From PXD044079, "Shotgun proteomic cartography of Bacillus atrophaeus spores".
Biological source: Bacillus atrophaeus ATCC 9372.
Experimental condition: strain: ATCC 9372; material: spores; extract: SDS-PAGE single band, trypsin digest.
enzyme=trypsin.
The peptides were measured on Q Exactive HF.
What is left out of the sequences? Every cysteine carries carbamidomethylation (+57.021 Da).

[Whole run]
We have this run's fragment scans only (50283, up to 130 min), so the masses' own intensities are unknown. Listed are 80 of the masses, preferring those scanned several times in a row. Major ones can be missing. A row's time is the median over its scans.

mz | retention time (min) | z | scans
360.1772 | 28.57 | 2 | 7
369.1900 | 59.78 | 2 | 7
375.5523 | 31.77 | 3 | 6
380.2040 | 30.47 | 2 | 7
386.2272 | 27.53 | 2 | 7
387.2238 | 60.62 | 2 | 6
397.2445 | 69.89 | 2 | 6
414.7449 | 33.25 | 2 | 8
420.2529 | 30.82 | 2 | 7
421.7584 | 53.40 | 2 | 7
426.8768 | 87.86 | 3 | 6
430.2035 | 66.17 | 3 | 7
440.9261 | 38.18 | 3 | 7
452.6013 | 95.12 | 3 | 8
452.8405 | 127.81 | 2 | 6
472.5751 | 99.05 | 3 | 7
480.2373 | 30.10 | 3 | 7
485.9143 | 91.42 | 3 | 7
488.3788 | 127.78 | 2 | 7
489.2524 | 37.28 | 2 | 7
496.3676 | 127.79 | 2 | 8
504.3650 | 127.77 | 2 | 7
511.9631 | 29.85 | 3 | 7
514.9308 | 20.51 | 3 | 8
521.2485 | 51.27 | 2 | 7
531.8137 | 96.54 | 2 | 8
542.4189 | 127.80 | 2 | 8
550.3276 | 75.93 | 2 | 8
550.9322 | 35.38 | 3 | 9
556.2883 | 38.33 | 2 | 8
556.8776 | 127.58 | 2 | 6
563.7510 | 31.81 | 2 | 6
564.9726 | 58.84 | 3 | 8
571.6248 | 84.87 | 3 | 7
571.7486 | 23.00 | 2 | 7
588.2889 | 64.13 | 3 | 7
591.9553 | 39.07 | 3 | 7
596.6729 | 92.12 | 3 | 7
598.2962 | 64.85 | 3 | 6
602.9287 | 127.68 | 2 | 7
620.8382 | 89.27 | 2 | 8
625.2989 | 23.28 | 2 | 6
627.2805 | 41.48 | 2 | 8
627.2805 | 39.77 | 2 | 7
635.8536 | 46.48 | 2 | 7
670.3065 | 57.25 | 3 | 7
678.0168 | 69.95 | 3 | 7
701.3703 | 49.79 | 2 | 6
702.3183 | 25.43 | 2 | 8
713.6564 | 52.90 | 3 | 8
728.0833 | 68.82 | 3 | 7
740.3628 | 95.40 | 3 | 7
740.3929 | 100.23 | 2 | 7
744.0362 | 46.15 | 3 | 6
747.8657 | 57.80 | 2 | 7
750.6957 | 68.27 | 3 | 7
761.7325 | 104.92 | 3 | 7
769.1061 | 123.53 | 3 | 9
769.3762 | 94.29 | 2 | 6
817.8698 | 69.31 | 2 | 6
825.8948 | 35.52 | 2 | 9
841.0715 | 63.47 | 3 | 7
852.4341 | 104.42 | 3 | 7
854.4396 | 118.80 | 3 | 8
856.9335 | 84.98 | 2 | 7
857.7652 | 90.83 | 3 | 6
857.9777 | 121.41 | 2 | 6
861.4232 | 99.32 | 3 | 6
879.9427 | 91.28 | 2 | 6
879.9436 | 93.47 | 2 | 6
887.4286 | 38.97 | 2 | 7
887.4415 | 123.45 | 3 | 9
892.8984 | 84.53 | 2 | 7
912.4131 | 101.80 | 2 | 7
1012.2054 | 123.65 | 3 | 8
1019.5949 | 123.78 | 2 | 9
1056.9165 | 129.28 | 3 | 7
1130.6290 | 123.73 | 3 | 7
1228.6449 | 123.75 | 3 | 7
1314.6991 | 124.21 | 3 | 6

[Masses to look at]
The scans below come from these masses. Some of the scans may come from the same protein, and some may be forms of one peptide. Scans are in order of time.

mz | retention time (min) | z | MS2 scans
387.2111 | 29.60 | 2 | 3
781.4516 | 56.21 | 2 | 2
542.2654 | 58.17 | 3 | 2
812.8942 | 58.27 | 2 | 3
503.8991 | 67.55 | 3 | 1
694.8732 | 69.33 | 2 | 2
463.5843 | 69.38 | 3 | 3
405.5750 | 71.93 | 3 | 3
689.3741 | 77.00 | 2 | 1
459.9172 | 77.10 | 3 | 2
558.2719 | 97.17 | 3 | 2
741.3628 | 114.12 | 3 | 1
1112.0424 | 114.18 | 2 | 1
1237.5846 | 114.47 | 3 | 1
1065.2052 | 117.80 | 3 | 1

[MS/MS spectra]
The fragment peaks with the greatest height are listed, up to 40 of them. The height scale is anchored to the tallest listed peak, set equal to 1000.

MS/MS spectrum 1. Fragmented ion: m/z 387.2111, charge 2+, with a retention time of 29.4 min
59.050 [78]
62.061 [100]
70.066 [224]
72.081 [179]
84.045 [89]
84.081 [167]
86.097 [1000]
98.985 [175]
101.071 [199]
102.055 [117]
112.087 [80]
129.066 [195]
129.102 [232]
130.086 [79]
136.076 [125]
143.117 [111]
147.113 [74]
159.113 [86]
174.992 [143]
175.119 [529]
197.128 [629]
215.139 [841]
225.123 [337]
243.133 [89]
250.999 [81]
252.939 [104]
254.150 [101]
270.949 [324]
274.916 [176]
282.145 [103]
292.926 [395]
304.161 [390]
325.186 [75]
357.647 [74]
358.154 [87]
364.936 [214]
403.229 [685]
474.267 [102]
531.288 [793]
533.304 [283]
Explained peaks:
86.10,Imm-L/I
215.14,a2
531.29,y5
403.23,y3
175.12,y1
304.16,y2
225.12,b2-H2O
101.07,int. GA-CO
129.07,int. GA
72.08,Imm-V
102.06,a1
282.15,b3-H2O
474.27,y4
84.05,Imm-E-H2O
243.13,b2
112.09,Imm-R-NH3
Best candidate: ELGAVER (confidence 0.99)

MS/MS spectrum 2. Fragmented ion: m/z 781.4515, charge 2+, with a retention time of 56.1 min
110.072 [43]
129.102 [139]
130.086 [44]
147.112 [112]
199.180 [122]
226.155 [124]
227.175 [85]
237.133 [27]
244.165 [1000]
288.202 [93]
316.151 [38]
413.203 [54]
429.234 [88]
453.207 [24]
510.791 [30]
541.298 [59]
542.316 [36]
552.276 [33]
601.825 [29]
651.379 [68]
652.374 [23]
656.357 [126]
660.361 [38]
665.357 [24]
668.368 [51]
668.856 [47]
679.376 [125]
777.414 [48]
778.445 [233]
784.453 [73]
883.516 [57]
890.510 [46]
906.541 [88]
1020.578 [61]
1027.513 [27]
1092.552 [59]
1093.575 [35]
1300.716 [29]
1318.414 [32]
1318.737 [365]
Explained peaks:
244.17,y2
1318.74,b12
778.45,b7
129.10,y1-H2O
656.36,y6
679.38,b6
226.16,y2-H2O
199.18,a2
147.11,y1
429.23,b4
906.54,b8
227.18,b2
784.45,y7
651.38,a6
1020.58,y9
541.30,y5-H2O
883.52,y8
413.20,int. PSID
668.37,y12²⁺
130.09,y1-NH3
110.07,Imm-H
316.15,int. ISD
542.32,b5
510.79,y9²⁺
1300.72,b12-H2O
237.13,int. HV
453.21,int. SDLH
Best candidate: IISDLHVKPSIDPK (confidence 0.99)

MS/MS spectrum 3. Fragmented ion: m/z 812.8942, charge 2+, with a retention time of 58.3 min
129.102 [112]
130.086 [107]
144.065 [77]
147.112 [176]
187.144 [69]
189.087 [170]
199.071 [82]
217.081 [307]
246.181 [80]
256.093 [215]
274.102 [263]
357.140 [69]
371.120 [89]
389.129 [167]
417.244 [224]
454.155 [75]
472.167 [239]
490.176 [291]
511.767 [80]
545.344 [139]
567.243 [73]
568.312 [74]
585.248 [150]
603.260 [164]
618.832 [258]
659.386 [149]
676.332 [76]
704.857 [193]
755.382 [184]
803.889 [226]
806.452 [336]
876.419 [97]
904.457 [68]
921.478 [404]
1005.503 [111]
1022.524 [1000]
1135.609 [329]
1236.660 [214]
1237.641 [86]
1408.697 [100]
Explained peaks:
1022.52,y9
921.48,y8
806.45,y7
1135.61,y10
217.08,b2
490.18,b5
274.10,b3
618.83,y11²⁺
472.17,b5-H2O
803.89,parent-H2O²⁺
417.24,y4
256.09,b3-H2O
1236.66,y11
704.86,y13²⁺
755.38,y14²⁺
147.11,y1
189.09,a2
389.13,b4
603.26,b6
585.25,b6-H2O
659.39,y6
545.34,y5
129.10,y1-H2O
1005.50,y9-NH3
130.09,y1-NH3
1408.70,y13
371.12,b4-H2O
199.07,b2-H2O
246.18,y2
511.77,y9²⁺
568.31,y10²⁺
904.46,y8-NH3
Best candidate: DTGDTLTDFNKGNVK (confidence 0.99)

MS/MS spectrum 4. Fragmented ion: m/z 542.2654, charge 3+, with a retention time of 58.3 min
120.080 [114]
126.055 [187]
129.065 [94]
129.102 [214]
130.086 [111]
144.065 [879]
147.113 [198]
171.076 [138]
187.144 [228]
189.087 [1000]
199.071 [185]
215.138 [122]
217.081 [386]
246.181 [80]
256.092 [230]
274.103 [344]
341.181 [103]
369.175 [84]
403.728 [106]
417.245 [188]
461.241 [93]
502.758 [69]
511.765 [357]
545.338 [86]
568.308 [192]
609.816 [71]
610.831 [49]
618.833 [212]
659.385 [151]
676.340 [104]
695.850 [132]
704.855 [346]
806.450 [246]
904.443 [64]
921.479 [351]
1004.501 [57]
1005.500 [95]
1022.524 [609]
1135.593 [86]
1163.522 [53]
The same neutral mass as scan 3, at another charge and at about the same time. Shared peaks include scan 3's y6, y7, y8, y9, y9²⁺, y10²⁺, y11²⁺ and y13²⁺.
Explained peaks:
189.09,a2
1022.52,y9
217.08,b2
511.77,y9²⁺
921.48,y8
704.86,y13²⁺
274.10,b3
806.45,y7
256.09,b3-H2O
187.14,int. TL-CO
129.10,y1-H2O
618.83,y11²⁺
147.11,y1
568.31,y10²⁺
417.25,y4
199.07,b2-H2O
659.39,y6
695.85,y13-H2O²⁺
215.14,int. TL
120.08,Imm-F
130.09,y1-NH3
403.73,y7²⁺
676.34,y12²⁺
1005.50,y9-NH3
461.24,y8²⁺
545.34,y5
246.18,y2
502.76,y9-H2O²⁺
904.44,y8-NH3
Best candidate: DTGDTLTDFNKGNVK (confidence 0.99)

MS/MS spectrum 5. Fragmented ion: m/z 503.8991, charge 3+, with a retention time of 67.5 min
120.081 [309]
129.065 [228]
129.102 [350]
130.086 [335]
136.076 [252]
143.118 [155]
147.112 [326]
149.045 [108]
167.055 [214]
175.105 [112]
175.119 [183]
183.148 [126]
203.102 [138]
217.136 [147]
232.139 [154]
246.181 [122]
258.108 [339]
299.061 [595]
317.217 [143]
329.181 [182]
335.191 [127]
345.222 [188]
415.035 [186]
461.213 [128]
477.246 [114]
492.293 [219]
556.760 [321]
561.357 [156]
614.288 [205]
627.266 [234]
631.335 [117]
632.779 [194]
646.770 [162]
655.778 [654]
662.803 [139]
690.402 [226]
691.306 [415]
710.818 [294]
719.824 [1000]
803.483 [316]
Explained peaks:
691.31,y11²⁺
129.10,y1-H2O
130.09,y1-NH3
147.11,y1
120.08,Imm-F
614.29,b6
632.78,y10-H2O²⁺
461.21,y11³⁺
Best candidate: QVPASMFDDWWK (confidence 0.90)
Probable co-eluting peptide: TTIELITSK, charge 2, m/z 503.29; its peaks: b2 203.10, y3 335.19, y5 561.36, y6 690.40, y7 803.48

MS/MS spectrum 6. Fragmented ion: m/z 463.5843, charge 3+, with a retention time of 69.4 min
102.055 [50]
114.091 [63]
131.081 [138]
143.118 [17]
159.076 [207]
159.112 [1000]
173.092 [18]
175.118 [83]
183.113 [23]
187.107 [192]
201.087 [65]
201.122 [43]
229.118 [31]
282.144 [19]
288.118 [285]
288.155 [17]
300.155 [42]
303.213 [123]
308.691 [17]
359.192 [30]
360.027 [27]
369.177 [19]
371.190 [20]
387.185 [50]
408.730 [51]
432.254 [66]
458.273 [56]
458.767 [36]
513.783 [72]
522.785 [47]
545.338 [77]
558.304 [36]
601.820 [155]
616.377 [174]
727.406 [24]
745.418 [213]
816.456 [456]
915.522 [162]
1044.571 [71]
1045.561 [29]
Explained peaks:
159.11,a2
816.46,y7
288.12,int. SAE
745.42,y6
159.08,int. SA
187.11,b2
616.38,y5
915.52,y8
601.82,y11²⁺
131.08,int. SA-CO
303.21,y2
175.12,y1
545.34,y4
513.78,y9-H2O²⁺
1044.57,y9
432.25,y3
201.09,int. AE
408.73,y7²⁺
387.19,int. VSAE
102.06,Imm-E
522.79,y9²⁺
201.12,int. EV-CO
300.16,int. AEV
558.30,y10²⁺
229.12,int. EV
727.41,y6-H2O
371.19,int. AEVA
282.14,int. AEV-H2O
173.09,int. AE-CO
308.69,y5²⁺
Best candidate: SVSAEVAEAIEKR (confidence 0.99)

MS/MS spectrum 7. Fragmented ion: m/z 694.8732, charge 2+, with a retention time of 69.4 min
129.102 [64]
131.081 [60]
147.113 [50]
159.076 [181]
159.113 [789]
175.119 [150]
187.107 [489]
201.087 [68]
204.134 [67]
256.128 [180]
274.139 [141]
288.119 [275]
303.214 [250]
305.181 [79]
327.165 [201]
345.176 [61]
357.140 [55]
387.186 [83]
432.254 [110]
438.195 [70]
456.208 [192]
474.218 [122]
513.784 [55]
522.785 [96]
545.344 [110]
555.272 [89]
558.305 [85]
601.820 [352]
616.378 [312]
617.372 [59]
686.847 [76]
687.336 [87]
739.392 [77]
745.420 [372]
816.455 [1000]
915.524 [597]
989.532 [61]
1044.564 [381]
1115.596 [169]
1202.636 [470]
Same neutral mass as scan 6, in a different charge state and at about the same time. Shared peaks include scan 6's y5, y6, y7, y8, y9, y9²⁺, y10²⁺ and y11²⁺.
Explained peaks:
816.46,y7
159.11,a2
915.52,y8
187.11,b2
1202.64,y11
1044.56,y9
745.42,y6
601.82,y11²⁺
616.38,y5
288.12,int. SAE
303.21,y2
327.17,b4-H2O
456.21,b5-H2O
159.08,int. SA
256.13,b3-H2O
1115.60,y10
175.12,y1
274.14,b3
474.22,b5
432.25,y3
545.34,y4
522.79,y9²⁺
555.27,b6-H2O
558.31,y10²⁺
387.19,int. VSAE
201.09,int. AE
345.18,b4
131.08,int. SA-CO
513.78,y9-H2O²⁺
Best candidate: SVSAEVAEAIEKR (confidence 0.99)

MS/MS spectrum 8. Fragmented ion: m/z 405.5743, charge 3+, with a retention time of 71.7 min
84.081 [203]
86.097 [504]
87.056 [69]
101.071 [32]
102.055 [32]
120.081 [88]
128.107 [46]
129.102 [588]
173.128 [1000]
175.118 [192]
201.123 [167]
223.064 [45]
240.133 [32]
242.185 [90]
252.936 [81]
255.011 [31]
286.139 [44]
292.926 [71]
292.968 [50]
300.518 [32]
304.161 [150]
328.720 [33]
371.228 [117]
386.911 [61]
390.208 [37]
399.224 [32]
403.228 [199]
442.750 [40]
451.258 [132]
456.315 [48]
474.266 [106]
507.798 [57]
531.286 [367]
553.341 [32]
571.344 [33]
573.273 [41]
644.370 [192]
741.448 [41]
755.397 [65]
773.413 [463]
Against scan 1, the neutral mass is about 441.29 Da heavier. The peaks in common include scan 1's y1, y2, y3, y4 and y5.
Explained peaks:
173.13,a2
86.10,Imm-L/I
773.41,y7
531.29,y5
84.08,Imm-K-NH3
403.23,y3
644.37,y6
175.12,y1
201.12,b2
304.16,y2
451.26,y8²⁺
371.23,b7²⁺
474.27,y4
242.19,int. LK
755.40,y7-H2O
507.80,y9²⁺
741.45,b7
571.34,b5
102.06,Imm-E
Best candidate: SLLKELGAVER (confidence 0.99)

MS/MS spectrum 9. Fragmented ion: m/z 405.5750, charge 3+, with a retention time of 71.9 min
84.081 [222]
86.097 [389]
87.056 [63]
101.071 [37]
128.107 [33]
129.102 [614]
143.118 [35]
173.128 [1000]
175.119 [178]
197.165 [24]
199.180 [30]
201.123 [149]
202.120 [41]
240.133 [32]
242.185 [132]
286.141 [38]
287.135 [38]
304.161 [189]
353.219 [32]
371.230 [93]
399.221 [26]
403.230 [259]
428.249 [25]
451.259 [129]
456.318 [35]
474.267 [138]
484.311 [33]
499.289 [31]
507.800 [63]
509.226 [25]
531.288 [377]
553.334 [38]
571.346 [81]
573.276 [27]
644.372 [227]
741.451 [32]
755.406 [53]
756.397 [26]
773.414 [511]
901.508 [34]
The same precursor as scan 8 and at about the same time. The peaks in common include that scan's y2, y3, y4, y5, y6, y7, y8²⁺ and y9²⁺.
Explained peaks:
173.13,a2
773.41,y7
86.10,Imm-L/I
531.29,y5
403.23,y3
644.37,y6
84.08,Imm-K-NH3
304.16,y2
175.12,y1
201.12,b2
474.27,y4
242.19,int. LK
451.26,y8²⁺
371.23,b7²⁺
571.35,b5
507.80,y9²⁺
755.41,y7-H2O
202.12,y3²⁺
553.33,b5-H2O
287.14,y2-NH3
901.51,y8
484.31,int. LLKE
741.45,b7
499.29,y9-NH3²⁺
428.25,int. KELG
Best candidate: SLLKELGAVER (confidence 0.99)

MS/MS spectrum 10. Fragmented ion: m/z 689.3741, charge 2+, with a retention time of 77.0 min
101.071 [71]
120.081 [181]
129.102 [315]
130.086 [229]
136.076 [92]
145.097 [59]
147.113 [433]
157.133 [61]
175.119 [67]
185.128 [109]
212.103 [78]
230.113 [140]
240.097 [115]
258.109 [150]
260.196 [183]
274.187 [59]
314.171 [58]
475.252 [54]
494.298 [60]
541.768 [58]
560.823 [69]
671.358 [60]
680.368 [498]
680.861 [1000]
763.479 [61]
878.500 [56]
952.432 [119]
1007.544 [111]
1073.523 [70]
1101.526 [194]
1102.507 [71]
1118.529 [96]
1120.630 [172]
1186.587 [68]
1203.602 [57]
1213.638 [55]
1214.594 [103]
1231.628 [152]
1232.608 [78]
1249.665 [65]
Explained peaks:
680.86,parent-NH3²⁺
680.37,parent-H2O²⁺
147.11,y1
129.10,y1-H2O
130.09,y1-NH3
1101.53,b9-NH3
260.20,y2
120.08,Imm-F
1120.63,y9
1231.63,b10
258.11,b2
230.11,a2
240.10,b2-H2O
1007.54,y8
1214.59,b10-NH3
1118.53,b9
101.07,a1
560.82,y9²⁺
1249.67,y10
763.48,y6
494.30,y4
878.50,y7
1213.64,b10-H2O
Best candidate: QEIEDRISFLK (confidence 0.99)

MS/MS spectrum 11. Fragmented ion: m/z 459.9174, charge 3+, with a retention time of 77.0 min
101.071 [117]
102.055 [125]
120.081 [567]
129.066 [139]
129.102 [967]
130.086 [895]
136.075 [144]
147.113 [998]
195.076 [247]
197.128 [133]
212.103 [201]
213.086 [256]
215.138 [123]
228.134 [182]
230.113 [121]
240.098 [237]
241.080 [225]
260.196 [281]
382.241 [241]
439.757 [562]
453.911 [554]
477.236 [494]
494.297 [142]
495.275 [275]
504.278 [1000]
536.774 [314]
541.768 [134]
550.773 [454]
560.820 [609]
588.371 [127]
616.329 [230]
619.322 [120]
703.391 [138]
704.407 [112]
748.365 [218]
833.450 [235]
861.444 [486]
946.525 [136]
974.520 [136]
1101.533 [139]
The same neutral mass as scan 10, in a different charge state and at about the same time. Recurring here: that scan's y1, y2, y4 and y9²⁺.
Explained peaks:
504.28,y8²⁺
147.11,y1
129.10,y1-H2O
130.09,y1-NH3
560.82,y9²⁺
120.08,Imm-F
439.76,y7²⁺
453.91,parent-H2O³⁺
477.24,b8-H2O²⁺
550.77,b9-H2O²⁺
260.20,y2
495.28,y8-H2O²⁺
382.24,y6²⁺
240.10,b2-H2O
241.08,b2-NH3
494.30,y4
102.06,Imm-E
230.11,a2
101.07,a1
Best candidate: QEIEDRISFLK (confidence 0.99)

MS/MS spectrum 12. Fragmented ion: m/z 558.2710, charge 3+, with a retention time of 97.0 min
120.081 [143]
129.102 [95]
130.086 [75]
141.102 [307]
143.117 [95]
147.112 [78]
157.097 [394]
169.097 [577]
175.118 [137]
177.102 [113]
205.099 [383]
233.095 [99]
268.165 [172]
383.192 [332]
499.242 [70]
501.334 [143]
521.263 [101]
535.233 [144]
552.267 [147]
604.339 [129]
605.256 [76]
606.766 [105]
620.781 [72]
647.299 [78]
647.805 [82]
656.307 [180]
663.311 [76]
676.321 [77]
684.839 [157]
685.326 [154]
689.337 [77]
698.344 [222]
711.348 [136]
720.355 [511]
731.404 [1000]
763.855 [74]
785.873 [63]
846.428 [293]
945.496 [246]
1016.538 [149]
Explained peaks:
731.40,b8
205.10,b2
685.33,y14²⁺
552.27,parent-H2O³⁺
120.08,Imm-F
175.12,y1
604.34,y6
177.10,a2
676.32,y14-H2O²⁺
Best candidate: GFVLGISGGQDSTLAGR with a calcium ion in place of two protons (+37.947 Da) (unlocalised) (confidence 0.30)

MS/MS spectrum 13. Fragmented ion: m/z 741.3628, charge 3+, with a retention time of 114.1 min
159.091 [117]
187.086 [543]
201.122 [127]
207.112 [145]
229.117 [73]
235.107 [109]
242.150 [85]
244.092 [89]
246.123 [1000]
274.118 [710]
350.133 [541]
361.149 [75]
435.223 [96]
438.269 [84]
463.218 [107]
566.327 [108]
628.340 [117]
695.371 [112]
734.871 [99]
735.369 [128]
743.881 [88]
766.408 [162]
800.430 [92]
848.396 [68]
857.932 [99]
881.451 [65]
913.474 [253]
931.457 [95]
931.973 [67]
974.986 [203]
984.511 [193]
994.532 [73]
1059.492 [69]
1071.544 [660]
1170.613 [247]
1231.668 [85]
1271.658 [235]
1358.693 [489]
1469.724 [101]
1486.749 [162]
Explained peaks:
246.12,a2
274.12,b2
1071.54,y9
350.13,int. SFD
1358.69,y12
913.47,y7
1170.61,y10
1271.66,y11
974.99,y17²⁺
984.51,y8
766.41,y6
1486.75,y13
207.11,int. SF-CO
735.37,y13-H2O²⁺ iso1
201.12,int. TV
159.09,Imm-W
695.37,y5
235.11,int. SF
566.33,y4
463.22,int. SFDI
1469.72,y13-NH3
857.93,y15²⁺
734.87,y13-H2O²⁺
931.46,y16²⁺
743.88,y13²⁺
242.15,int. IQ
438.27,y3
361.15,b3
229.12,int. DI
Best candidate: SWSFDIQSTVSAFAEQYKK (confidence 0.99)

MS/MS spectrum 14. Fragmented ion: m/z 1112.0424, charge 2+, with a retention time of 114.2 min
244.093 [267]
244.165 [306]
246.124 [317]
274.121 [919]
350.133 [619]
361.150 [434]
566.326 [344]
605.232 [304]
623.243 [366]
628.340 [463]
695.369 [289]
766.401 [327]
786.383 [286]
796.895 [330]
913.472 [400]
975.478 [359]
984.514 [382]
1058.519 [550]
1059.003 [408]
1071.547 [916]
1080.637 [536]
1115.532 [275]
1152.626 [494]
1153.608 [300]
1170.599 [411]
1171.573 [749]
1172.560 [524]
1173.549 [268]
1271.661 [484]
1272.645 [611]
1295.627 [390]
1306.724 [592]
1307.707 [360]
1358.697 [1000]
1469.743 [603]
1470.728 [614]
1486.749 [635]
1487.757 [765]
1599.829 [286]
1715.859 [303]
Explained peaks:
1358.70,y12
274.12,b2
1071.55,y9
1487.76,y13 iso1
1486.75,y13
350.13,int. SFD
1469.74,y13-NH3
1271.66,y11
361.15,b3
1170.60,y10
1059.00,y18-H2O²⁺
913.47,y7
984.51,y8
623.24,b5
566.33,y4
766.40,y6
246.12,a2
605.23,b5-H2O
695.37,y5
1599.83,y14
Best candidate: SWSFDIQSTVSAFAEQYKK picked at isotope +1 (confidence 0.99)

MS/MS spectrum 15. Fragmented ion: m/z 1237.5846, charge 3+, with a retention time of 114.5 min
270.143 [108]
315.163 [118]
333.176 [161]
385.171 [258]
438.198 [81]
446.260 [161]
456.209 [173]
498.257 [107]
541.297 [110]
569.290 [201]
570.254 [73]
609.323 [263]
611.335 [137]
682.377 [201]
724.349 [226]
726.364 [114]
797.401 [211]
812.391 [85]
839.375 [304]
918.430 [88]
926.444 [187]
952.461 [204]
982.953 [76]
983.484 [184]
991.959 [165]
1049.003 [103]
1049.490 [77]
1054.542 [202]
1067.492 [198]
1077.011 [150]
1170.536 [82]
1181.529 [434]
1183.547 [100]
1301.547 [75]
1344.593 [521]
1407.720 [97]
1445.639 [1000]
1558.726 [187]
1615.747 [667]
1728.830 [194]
Explained peaks:
1445.64,y12
1615.75,y14
1344.59,y11
1181.53,y10
839.38,y7
609.32,y5
385.17,int. PTAD
724.35,y6
797.40,b8
952.46,y8
1054.54,b10
569.29,b6
682.38,b7
1067.49,y9
1728.83,y15
926.44,b9
1558.73,y13
456.21,b5
991.96,b18²⁺
446.26,y4
333.18,y3
1077.01,b20²⁺
611.34,int. PTADLL
315.16,y3-H2O
541.30,a6
270.14,b3
498.26,int. PTADL
1407.72,b13
918.43,b17-H2O²⁺
812.39,b15²⁺
438.20,b5-H2O
982.95,b18-H2O²⁺
570.25,int. PQQTD
Best candidate: APTADLLDEKPQQTDETELGITYNDIDDYLEGK (confidence 0.98)

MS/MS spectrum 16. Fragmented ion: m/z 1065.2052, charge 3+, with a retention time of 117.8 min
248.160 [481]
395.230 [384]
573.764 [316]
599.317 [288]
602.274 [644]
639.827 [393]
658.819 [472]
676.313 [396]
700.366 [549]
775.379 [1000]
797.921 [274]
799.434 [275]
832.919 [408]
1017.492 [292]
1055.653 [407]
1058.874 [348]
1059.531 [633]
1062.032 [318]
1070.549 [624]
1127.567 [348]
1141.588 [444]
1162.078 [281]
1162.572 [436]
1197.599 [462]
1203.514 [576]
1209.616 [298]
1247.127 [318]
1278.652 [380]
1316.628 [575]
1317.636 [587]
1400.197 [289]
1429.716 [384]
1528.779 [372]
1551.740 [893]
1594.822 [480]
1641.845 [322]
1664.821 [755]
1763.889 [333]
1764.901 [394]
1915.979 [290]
Explained peaks:
775.38,b7-H2O
1551.74,y15
1664.82,y16
1059.53,parent-NH3³⁺
1070.55,y10
700.37,y6
248.16,y2
1141.59,y11
1162.57,b23²⁺
832.92,y16²⁺
676.31,b6-H2O
1764.90,y17 iso1
639.83,y12²⁺
395.23,y3
1278.65,y12
1763.89,y17
1400.20,b28²⁺
599.32,y5
799.43,y7
Best candidate: M[Oxidation]IAQYAVGGQ[Ammonia-loss]EGLLVLGTDHAAEAVTGFFTK (confidence 0.15) / M[Oxidation]IAQ[Ammonia-loss]YAVGGQEGLLVLGTDHAAEAVTGFFTK (confidence 0.15)
The fragments leave the site open.

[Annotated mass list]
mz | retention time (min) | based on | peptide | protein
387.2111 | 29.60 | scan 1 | ELGAVER | nadE
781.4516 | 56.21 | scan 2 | IISDLHVKPSIDPK | nadE
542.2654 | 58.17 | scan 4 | DTGDTLTDFNKGNVK | nadE
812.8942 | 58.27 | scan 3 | DTGDTLTDFNKGNVK | nadE
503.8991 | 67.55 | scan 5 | QVPASMFDDWWK | nadE
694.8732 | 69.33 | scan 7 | SVSAEVAEAIEKR | nadE
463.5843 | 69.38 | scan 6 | SVSAEVAEAIEKR | nadE
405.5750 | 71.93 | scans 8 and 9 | SLLKELGAVER | nadE
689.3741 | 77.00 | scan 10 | QEIEDRISFLK | nadE
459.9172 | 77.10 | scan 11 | QEIEDRISFLK | nadE
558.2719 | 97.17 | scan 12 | GFVLGISGGQDSTLAGR and a calcium ion in place of two protons (+37.947 Da), position not fixed by the fragments (only a guess) | nadE, if the peptide is right
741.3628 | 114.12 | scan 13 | SWSFDIQSTVSAFAEQYKK | nadE
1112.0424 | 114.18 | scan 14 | SWSFDIQSTVSAFAEQYKK picked at isotope +1 | nadE
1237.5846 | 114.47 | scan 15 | APTADLLDEKPQQTDETELGITYNDIDDYLEGK | nadE
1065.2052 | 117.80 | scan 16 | M[Oxidation]IAQYAVGGQ[Ammonia-loss]EGLLVLGTDHAAEAVTGFFTK (only a guess) | nadE, if the peptide is right

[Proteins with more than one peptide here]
- Scans 1, 2, 3, 4, 5, 6, 7, 8, 9, 10, 11, 13, 14 and 15: 9 peptides of NH(3)-dependent NAD(+) synthetase (nadE, A0ABN3ZMI8). These scans cover residues 7-31, 103-136, 192-202, 207-252 and 261-272 of its 272 residues. Scans 12 and 16 may belong here too.